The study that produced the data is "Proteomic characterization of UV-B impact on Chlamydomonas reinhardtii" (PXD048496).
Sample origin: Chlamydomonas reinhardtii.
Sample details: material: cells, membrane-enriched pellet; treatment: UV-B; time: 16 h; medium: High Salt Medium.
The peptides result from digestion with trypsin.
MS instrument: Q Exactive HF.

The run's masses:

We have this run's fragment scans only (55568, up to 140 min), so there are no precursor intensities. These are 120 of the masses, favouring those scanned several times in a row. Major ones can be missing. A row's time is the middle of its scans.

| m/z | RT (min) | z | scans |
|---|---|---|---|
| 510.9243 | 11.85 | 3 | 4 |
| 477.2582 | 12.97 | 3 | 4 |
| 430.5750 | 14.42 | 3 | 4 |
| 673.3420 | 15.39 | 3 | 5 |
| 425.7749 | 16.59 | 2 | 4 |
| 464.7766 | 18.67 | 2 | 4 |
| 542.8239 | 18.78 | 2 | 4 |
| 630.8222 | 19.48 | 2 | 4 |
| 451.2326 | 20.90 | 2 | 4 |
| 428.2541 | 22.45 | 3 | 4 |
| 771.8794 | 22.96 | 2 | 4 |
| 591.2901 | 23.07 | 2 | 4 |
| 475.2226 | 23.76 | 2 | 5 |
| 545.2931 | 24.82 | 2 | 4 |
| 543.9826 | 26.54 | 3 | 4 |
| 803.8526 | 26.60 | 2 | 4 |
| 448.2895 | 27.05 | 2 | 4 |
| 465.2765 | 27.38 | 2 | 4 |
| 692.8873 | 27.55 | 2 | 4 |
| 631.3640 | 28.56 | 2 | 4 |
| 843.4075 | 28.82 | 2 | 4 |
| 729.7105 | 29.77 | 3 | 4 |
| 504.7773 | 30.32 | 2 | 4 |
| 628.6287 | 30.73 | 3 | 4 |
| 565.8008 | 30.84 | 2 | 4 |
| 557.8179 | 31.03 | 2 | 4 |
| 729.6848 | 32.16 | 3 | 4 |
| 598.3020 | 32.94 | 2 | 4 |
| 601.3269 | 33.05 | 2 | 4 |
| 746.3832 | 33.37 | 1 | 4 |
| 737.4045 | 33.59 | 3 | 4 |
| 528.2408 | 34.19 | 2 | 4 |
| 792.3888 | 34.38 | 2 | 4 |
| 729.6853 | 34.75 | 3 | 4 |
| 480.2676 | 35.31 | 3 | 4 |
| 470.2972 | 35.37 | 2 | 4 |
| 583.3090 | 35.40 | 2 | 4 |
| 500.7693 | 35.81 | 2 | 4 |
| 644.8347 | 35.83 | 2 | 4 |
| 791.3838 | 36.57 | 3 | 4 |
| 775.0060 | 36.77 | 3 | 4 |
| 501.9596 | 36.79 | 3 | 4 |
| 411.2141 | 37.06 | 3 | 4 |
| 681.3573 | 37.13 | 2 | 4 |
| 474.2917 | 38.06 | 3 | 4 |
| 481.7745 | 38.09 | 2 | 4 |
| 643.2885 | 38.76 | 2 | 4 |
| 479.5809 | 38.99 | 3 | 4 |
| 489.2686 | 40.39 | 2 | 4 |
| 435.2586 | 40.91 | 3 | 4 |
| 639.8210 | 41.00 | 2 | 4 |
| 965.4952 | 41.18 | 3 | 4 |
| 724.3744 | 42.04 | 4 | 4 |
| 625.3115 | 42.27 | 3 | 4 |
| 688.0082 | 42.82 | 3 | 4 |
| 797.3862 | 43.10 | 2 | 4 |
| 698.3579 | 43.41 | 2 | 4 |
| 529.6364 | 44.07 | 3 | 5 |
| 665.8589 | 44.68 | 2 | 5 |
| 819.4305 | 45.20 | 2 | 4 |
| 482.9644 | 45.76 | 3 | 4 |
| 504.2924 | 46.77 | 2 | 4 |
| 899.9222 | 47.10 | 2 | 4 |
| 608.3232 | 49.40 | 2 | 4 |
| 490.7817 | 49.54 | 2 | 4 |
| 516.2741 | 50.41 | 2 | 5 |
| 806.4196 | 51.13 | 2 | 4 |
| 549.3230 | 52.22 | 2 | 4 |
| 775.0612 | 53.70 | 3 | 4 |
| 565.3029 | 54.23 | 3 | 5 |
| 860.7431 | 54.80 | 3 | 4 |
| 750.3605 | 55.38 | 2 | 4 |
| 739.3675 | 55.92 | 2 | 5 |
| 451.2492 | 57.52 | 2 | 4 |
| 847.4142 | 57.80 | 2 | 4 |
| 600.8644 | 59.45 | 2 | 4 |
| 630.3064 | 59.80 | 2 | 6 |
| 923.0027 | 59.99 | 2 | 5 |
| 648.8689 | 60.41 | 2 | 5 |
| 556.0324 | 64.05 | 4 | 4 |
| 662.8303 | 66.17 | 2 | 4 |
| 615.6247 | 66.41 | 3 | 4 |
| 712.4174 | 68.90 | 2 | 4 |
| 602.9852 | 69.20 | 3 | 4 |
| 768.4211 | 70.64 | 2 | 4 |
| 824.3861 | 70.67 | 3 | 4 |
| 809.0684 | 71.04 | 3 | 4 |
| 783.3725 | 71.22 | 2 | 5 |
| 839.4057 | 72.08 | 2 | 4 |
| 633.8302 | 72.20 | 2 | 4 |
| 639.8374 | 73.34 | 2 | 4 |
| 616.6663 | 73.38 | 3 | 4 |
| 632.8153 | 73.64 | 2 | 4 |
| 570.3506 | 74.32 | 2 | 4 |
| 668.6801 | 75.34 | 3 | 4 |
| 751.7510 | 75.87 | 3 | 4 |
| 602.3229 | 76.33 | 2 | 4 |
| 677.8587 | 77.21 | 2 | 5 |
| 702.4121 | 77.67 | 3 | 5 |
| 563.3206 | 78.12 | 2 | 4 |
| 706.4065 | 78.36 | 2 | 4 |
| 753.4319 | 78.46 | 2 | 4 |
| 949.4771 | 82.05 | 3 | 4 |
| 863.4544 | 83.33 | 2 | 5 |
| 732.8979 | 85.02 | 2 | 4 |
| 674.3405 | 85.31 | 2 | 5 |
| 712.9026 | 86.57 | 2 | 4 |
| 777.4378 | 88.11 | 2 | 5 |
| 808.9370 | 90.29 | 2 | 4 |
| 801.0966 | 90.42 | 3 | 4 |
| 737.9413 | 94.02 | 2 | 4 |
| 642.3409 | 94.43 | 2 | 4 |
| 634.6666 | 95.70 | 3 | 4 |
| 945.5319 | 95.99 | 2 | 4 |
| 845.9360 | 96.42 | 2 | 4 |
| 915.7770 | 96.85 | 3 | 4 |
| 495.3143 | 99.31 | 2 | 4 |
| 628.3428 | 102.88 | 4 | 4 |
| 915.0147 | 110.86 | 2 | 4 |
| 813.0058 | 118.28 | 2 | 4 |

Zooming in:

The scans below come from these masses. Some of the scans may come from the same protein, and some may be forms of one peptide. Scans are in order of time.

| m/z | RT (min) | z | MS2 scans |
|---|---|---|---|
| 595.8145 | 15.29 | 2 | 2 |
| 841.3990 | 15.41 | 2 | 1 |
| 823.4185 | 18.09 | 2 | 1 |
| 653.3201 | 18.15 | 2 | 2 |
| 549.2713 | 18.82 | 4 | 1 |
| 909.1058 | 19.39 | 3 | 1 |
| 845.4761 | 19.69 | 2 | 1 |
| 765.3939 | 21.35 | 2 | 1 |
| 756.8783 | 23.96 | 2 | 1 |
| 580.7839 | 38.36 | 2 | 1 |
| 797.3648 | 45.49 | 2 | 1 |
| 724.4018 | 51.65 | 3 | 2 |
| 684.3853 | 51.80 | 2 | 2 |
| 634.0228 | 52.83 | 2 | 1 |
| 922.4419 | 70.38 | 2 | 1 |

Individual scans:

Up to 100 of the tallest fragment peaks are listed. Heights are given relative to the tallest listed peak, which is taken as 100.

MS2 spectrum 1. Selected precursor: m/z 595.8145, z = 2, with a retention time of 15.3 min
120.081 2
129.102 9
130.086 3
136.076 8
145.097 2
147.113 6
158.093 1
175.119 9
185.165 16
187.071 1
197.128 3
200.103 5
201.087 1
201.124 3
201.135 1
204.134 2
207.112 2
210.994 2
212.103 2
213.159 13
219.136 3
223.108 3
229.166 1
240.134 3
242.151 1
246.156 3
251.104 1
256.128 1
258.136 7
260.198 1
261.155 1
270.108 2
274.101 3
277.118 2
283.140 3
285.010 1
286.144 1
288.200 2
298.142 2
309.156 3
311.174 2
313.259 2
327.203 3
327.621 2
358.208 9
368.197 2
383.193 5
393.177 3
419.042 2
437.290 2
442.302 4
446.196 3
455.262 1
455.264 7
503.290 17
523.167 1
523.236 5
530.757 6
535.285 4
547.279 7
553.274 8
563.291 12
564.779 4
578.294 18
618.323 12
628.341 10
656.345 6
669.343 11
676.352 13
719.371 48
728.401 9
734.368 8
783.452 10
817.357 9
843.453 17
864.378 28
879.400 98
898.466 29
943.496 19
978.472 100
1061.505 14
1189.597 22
Shortlist: {"VLVC[+57.0215]TDSVAAR": 0.99}
From: Uncharacterized protein (CHLRE_09g400550v5, A0A2K3DCU4)
Peak labels: {"175.12": "y1", "246.16": "y2", "503.29": "y5", "618.32": "y6", "719.37": "y7", "879.40": "y8", "978.47": "y9", "213.16": "b2", "158.09": "y1-NH3", "185.17": "a2", "242.15": "int VAA"}

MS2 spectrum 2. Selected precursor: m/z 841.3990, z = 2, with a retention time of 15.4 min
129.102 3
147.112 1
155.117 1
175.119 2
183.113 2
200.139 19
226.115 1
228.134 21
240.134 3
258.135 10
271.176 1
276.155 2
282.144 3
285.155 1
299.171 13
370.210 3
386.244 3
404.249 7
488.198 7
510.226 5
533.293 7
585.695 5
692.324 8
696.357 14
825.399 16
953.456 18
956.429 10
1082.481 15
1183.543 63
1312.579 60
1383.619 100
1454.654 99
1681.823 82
Shortlist: {"NLAAETEQEYEKEK": 0.99}
From: Uncharacterized protein (CHLRE_07g339150v5, A8ITH8)
Peak labels: {"147.11": "y1", "276.16": "y2", "404.25": "y3", "533.29": "y4", "696.36": "y5", "825.40": "y6", "953.46": "y7", "1082.48": "y8", "1183.54": "y9", "1312.58": "y10", "1383.62": "y11", "692.32": "y11(2+)", "1454.65": "y12", "228.13": "b2", "299.17": "b3", "370.21": "b4", "129.10": "y1-H2O", "386.24": "y3-H2O", "282.14": "b3-NH3", "200.14": "a2", "271.18": "a3", "488.20": "int ETEQ"}

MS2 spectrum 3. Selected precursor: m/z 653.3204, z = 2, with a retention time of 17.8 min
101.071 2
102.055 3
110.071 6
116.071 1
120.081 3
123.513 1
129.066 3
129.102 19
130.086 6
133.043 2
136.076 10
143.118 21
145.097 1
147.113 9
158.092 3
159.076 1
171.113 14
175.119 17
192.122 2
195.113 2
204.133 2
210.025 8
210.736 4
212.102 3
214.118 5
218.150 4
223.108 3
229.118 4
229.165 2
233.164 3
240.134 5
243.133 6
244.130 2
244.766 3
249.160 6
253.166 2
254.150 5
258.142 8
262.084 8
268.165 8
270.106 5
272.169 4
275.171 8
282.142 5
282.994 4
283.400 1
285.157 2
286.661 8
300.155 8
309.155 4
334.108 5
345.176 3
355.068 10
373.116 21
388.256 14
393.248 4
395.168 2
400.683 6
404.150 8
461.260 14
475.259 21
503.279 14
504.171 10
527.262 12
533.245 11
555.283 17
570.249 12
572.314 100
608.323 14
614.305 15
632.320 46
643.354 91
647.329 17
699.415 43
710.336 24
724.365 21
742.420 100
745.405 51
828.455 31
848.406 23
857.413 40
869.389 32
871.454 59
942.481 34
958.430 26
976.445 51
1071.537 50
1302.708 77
Shortlist: {"AVENM[+15.9949]IEDLQK": 0.99}
From: Uncharacterized protein (CHLRE_12g551900v5, A8IYJ5)
Peak labels: {"147.11": "y1", "275.17": "y2", "388.26": "y3", "503.28": "y4", "632.32": "y5", "745.41": "y6", "171.11": "b2", "300.16": "b3", "129.10": "y1-H2O", "130.09": "y1-NH3", "258.14": "y2-NH3", "614.31": "y5-H2O", "1071.54": "y9-CH4SO", "282.14": "b3-H2O", "143.12": "a2", "101.07": "immonium Q", "102.06": "immonium E"}

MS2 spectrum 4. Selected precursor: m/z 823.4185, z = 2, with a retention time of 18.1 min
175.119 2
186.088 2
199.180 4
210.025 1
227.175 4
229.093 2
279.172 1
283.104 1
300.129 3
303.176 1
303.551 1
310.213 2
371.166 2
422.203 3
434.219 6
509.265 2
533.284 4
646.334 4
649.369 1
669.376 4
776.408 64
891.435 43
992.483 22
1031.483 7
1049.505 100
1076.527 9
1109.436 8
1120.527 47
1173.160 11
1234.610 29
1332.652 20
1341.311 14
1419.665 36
Shortlist: {"LIANNAGTN[+0.9840]GSVVMQR": 0.99}
From: Uncharacterized protein (CHLRE_07g339150v5, A8ITH8)
Peak labels: {"175.12": "y1", "303.18": "y2", "434.22": "y3", "533.28": "y4", "776.41": "y7", "891.44": "y8", "992.48": "y9", "1049.51": "y10", "1419.67": "y14", "227.18": "b2", "199.18": "a2", "186.09": "int AN", "229.09": "int NN", "300.13": "int ANN", "371.17": "int ANNA"}

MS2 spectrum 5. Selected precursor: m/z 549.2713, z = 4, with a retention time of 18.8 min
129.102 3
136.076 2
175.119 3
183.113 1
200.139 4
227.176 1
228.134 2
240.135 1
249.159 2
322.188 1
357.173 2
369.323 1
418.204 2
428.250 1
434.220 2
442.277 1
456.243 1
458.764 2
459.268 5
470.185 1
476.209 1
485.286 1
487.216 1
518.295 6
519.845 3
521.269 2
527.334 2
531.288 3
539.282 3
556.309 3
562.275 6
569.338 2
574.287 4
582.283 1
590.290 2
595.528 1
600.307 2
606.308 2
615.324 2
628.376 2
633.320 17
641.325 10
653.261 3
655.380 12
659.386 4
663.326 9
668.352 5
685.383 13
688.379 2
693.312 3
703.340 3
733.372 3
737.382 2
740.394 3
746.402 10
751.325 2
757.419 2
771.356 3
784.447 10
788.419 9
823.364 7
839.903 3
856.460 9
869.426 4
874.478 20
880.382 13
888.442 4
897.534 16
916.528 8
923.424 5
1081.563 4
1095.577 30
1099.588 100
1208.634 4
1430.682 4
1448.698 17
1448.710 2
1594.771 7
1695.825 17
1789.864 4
Compared with scan 2, the neutral mass is about 512.27 Da heavier. Shared peaks include that scan's b2. Moved by the same mass: scan 2's y1 to 659.39 (y5 here), y2 to 788.42 (y6 here), y3 to 916.53 (y7 here), y5 to 1208.63 (y9 here), y8 to 1594.77 (y12 here).
Shortlist: {"NLAAETEQEYEKEKLNER": 0.99}
From: Uncharacterized protein (CHLRE_07g339150v5, A8ITH8)
Peak labels: {"175.12": "y1", "418.20": "y3", "531.29": "y4", "659.39": "y5", "788.42": "y6", "916.53": "y7", "458.76": "y7(2+)", "1208.63": "y9", "733.37": "y11(2+)", "1594.77": "y12", "1695.83": "y13", "228.13": "b2", "600.31": "b6", "1448.70": "y11-NH3", "839.90": "y13-NH3(2+)", "582.28": "b6-H2O", "200.14": "a2", "136.08": "immonium Y"}
Likely co-fragmented peptide: IYDTC[+57.0215]IGC[+57.0215]TQC[+57.0215]VR, charge 3, m/z 549.24; its peaks: y3 434.22, y4 562.28, b5 653.26, y5 663.33, b7 823.36, y7 880.38

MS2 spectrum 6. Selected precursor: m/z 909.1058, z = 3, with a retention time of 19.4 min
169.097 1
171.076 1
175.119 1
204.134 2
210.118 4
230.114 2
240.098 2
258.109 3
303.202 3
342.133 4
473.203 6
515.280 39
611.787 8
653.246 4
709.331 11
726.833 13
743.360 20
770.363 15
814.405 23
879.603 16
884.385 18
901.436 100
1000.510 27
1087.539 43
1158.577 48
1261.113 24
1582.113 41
Shortlist: {"[+27.9949]-AASSQVHSDKDLSNVASVSAGGNPDVGK": 0.40}
From: Uncharacterized protein (CHLRE_07g339150v5, A8ITH8), if the peptide is right
Peak labels: {"204.13": "y2", "303.20": "y3", "515.28": "y5", "743.36": "y8", "814.41": "y9", "901.44": "y10", "1000.51": "y11", "1087.54": "y12", "1158.58": "y13", "171.08": "b2", "258.11": "b3", "473.20": "b5", "709.33": "b7", "240.10": "b3-H2O", "230.11": "a3"}

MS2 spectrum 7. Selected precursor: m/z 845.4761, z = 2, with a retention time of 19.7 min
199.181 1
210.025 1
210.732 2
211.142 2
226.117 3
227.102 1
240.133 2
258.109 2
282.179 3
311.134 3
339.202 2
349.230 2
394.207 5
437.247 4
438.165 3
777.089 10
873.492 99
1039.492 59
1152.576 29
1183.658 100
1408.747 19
Shortlist: {"LPAPGAPAAAPPPAPAPAR": 0.60}
From: Endonuclease/exonuclease/phosphatase domain-containing protein (CHLRE_09g401145v5, A0A2K3DEZ7), if the peptide is right
Peak labels: {"873.49": "y9", "437.25": "y9(2+)", "1183.66": "y13", "1408.75": "y16", "211.14": "b2", "282.18": "b3", "226.12": "int APG", "240.13": "int APA", "394.21": "int PAPGA"}

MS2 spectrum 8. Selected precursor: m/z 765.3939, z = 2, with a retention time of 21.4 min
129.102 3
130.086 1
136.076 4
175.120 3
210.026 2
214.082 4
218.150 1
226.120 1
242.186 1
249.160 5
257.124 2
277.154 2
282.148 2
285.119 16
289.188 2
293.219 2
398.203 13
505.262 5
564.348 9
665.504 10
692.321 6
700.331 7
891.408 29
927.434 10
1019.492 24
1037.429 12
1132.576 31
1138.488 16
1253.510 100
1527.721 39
Shortlist: {"[+27.9949]-NAAIIKAEGESEAAK": 0.85}
From: Prohibitin (CHLRE_12g519350v5, A8J633)
Peak labels: {"218.15": "y2", "289.19": "y3", "505.26": "y5", "891.41": "y9", "1019.49": "y10", "1132.58": "y11", "214.08": "b2", "285.12": "b3", "398.20": "b4", "129.10": "y1-H2O", "130.09": "y1-NH3", "257.12": "a3"}

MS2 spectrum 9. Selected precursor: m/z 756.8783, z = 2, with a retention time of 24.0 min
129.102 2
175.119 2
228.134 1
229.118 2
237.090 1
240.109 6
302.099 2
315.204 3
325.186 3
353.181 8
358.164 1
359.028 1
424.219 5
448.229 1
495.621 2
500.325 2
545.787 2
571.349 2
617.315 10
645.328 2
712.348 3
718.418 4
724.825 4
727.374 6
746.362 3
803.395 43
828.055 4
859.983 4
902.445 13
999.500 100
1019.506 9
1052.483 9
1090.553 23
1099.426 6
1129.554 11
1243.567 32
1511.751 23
Shortlist: {"GVLDEPVGEGTHFR": 0.99}
From: Prohibitin (CHLRE_12g519350v5, A8J633)
Peak labels: {"175.12": "y1", "617.32": "y5", "746.36": "y6", "902.45": "y8", "999.50": "y9", "1243.57": "y11", "129.10": "a2", "229.12": "int LD", "358.16": "int LDE"}

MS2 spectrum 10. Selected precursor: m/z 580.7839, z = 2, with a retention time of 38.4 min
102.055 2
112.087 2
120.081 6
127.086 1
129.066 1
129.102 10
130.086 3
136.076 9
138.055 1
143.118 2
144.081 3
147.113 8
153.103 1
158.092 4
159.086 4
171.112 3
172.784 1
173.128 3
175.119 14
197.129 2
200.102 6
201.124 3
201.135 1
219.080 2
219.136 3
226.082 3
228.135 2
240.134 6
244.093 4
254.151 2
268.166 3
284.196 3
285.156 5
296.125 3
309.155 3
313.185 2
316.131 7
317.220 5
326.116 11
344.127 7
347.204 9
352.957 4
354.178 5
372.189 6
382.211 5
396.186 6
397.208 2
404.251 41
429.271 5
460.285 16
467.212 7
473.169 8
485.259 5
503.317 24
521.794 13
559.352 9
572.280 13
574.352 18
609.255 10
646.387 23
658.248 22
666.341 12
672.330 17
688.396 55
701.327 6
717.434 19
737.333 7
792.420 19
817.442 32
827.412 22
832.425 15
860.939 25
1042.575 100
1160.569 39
Shortlist: {"C[+39.9949]SLENAVSVAK": 0.70}
From: Uncharacterized protein (CHLRE_07g339150v5, A8ITH8), if the peptide is right
Peak labels: {"147.11": "y1", "317.22": "y3", "404.25": "y4", "503.32": "y5", "574.35": "y6", "688.40": "y7", "817.44": "y8", "344.13": "b3", "473.17": "b4", "658.25": "b6", "129.10": "y1-H2O", "130.09": "y1-NH3", "201.12": "y2-NH3", "326.12": "b3-H2O", "316.13": "a3", "285.16": "int NAV", "372.19": "int NAVS", "102.06": "immonium E"}

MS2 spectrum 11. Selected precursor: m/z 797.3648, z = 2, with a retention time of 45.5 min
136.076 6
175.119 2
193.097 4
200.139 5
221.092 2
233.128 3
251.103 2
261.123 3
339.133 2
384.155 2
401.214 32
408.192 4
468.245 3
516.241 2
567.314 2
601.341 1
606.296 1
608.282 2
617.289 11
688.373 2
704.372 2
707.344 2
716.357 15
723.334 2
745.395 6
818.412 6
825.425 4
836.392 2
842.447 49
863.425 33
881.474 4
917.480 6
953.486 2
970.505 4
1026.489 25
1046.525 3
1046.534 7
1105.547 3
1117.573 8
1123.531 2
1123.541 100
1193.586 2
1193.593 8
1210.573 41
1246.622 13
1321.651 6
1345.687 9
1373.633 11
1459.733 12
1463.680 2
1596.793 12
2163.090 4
Shortlist: {"GYYSPYFVTDPER": 0.99}
From: Uncharacterized protein (CHLRE_07g339150v5, A8ITH8)
Peak labels: {"175.12": "y1", "401.21": "y3", "516.24": "y4", "617.29": "y5", "716.36": "y6", "863.43": "y7", "1026.49": "y8", "1123.54": "y9", "1210.57": "y10", "1373.63": "y11", "221.09": "b2", "384.16": "b3", "193.10": "a2", "233.13": "int PY-CO", "251.10": "int YS", "261.12": "int PY", "408.19": "int PYF", "723.33": "int PYFVTD", "136.08": "immonium Y"}

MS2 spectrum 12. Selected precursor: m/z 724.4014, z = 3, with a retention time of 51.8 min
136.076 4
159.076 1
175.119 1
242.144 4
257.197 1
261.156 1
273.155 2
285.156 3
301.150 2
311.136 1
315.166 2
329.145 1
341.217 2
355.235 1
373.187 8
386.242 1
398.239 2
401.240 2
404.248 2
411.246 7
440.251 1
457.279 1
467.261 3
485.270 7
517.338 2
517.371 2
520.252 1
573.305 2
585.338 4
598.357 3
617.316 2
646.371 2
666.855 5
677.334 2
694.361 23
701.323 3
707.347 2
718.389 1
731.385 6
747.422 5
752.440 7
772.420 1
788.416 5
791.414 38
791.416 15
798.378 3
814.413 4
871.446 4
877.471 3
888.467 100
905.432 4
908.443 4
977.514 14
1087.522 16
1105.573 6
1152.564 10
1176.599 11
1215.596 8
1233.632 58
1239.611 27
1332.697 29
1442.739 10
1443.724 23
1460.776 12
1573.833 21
Shortlist: {"LSGGVAIIQVGAQTETELKEK": 0.99}
From: Uncharacterized protein (CHLRE_07g339150v5, A8ITH8)
Peak labels: {"404.25": "y3", "517.34": "y4", "646.37": "y5", "747.42": "y6", "977.51": "y8", "1105.57": "y9", "1176.60": "y10", "1233.63": "y11", "617.32": "y11(2+)", "1332.70": "y12", "666.86": "y12(2+)", "1460.78": "y13", "1573.83": "y14", "315.17": "b4", "485.27": "b6", "598.36": "b7", "386.24": "y3-H2O", "1442.74": "y13-H2O", "1443.72": "y13-NH3", "467.26": "b6-H2O", "457.28": "a6", "718.39": "prec-H2O(3+)", "285.16": "int QVG", "301.15": "int AQT", "341.22": "int IQV", "355.24": "int IIQ", "398.24": "int IQVG"}

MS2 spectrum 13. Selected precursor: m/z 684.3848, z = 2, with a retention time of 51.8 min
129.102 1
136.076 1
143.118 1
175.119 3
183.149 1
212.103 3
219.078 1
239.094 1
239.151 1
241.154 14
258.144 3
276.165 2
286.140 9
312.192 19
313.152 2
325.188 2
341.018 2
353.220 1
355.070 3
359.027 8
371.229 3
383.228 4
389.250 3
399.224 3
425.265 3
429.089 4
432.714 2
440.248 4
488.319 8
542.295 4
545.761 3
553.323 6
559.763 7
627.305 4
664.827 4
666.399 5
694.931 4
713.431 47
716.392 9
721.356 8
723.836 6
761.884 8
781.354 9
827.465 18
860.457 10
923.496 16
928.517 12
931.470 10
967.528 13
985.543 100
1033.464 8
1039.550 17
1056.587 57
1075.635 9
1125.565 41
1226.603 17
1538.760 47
Shortlist: {"[+27.9949]-IVAAGTNPVQLTR": 0.85}
From: Uncharacterized protein (CHLRE_07g339150v5, A8ITH8)
Peak labels: {"175.12": "y1", "276.17": "y2", "389.25": "y3", "713.43": "y6", "827.47": "y7", "928.52": "y8", "985.54": "y9", "1056.59": "y10", "241.15": "b2", "312.19": "b3", "383.23": "b4", "440.25": "b5", "967.53": "y9-H2O", "1039.55": "y10-NH3", "212.10": "int NP", "313.15": "int TNP", "325.19": "int PVQ"}

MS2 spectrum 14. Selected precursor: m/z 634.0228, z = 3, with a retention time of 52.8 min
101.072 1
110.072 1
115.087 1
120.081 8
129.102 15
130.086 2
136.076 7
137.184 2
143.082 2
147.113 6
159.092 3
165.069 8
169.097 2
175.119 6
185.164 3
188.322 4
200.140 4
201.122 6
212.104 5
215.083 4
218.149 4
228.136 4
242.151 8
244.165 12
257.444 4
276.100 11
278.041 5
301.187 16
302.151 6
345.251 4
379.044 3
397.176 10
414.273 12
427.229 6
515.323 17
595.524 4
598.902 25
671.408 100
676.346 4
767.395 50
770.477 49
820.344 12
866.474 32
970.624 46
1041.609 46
Shortlist: {"M[+15.9949]QAGVDKLATVVGVTIGPK": 0.90}
From: Uncharacterized protein (CHLRE_07g339150v5, A8ITH8)
Peak labels: {"147.11": "y1", "244.17": "y2", "301.19": "y3", "414.27": "y4", "515.32": "y5", "671.41": "y7", "770.48": "y8", "276.10": "b2", "129.10": "y1-H2O", "130.09": "y1-NH3", "212.10": "b2-CH4SO", "866.47": "b9-CH4SO", "228.14": "int AGV", "101.07": "immonium Q"}

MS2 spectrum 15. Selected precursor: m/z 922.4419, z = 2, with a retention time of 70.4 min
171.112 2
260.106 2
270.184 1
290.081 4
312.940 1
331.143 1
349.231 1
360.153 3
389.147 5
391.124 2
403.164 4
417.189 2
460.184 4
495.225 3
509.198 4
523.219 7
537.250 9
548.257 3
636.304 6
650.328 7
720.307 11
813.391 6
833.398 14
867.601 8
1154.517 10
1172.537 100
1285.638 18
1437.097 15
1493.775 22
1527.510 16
Shortlist: {"VAVC[+57.0215]ELPFDYISSDTK": 0.90}
From: glutathione-disulfide reductase (CHLRE_09g396252v5, A0A2K3DEK4)
Peak labels: {"537.25": "y5", "650.33": "y6", "813.39": "y7", "1172.54": "y10", "1285.64": "y11", "171.11": "b2", "270.18": "b3", "1154.52": "y10-H2O", "260.11": "int VC[+57.0215]", "290.08": "int C[+57.0215]E", "331.14": "int AVC[+57.0215]", "360.15": "int PFD", "389.15": "int VC[+57.0215]E", "403.16": "int C[+57.0215]EL", "460.18": "int AVC[+57.0215]E", "523.22": "int PFDY", "636.30": "int PFDYI"}

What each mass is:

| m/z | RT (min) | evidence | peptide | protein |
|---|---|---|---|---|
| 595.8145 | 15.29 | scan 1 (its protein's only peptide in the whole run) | VLVC[+57.0215]TDSVAAR | Uncharacterized protein (A0A2K3DCU4) (rests on one peptide) |
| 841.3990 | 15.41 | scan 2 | NLAAETEQEYEKEK | Uncharacterized protein (A8ITH8) |
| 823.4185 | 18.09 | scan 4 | LIANNAGTN[+0.9840]GSVVMQR | Uncharacterized protein (A8ITH8) |
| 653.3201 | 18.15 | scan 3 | AVENM[+15.9949]IEDLQK | Uncharacterized protein (A8IYJ5) |
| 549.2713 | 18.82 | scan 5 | NLAAETEQEYEKEKLNER | Uncharacterized protein (A8ITH8) |
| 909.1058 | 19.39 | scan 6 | [+27.9949]-AASSQVHSDKDLSNVASVSAGGNPDVGK (only a guess) | Uncharacterized protein (A8ITH8), if the peptide is right |
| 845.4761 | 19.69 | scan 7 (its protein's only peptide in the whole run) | LPAPGAPAAAPPPAPAPAR (uncertain) | Endonuclease/exonuclease/phosphatase domain-containing protein (A0A2K3DEZ7), if the peptide is right (rests on one peptide) |
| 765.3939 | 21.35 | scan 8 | [+27.9949]-NAAIIKAEGESEAAK | Prohibitin (A8J633) |
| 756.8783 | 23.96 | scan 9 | GVLDEPVGEGTHFR | Prohibitin (A8J633) |
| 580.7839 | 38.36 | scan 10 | C[+39.9949]SLENAVSVAK (uncertain) | Uncharacterized protein (A8ITH8), if the peptide is right |
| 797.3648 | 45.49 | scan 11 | GYYSPYFVTDPER | Uncharacterized protein (A8ITH8) |
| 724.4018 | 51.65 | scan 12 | LSGGVAIIQVGAQTETELKEK | Uncharacterized protein (A8ITH8) |
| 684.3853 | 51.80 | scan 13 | [+27.9949]-IVAAGTNPVQLTR | Uncharacterized protein (A8ITH8) |
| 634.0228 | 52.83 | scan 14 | M[+15.9949]QAGVDKLATVVGVTIGPK | Uncharacterized protein (A8ITH8) |
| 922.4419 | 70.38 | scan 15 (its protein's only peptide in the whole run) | VAVC[+57.0215]ELPFDYISSDTK | glutathione-disulfide reductase (A0A2K3DEK4) (rests on one peptide) |

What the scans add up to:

- Scans 2, 4, 5, 11, 12, 13 and 14: 7 peptides of Uncharacterized protein (CHLRE_07g339150v5, A8ITH8). These scans cover residues 47-65, 137-149, 229-241, 382-399, 403-423 and 486-501 of its 577 residues. Scans 6 and 10 may belong here too.
- Scans 8 and 9: 2 peptides of Prohibitin (CHLRE_12g519350v5, A8J633). These scans cover residues 52-65 and 216-230 of its 282 residues.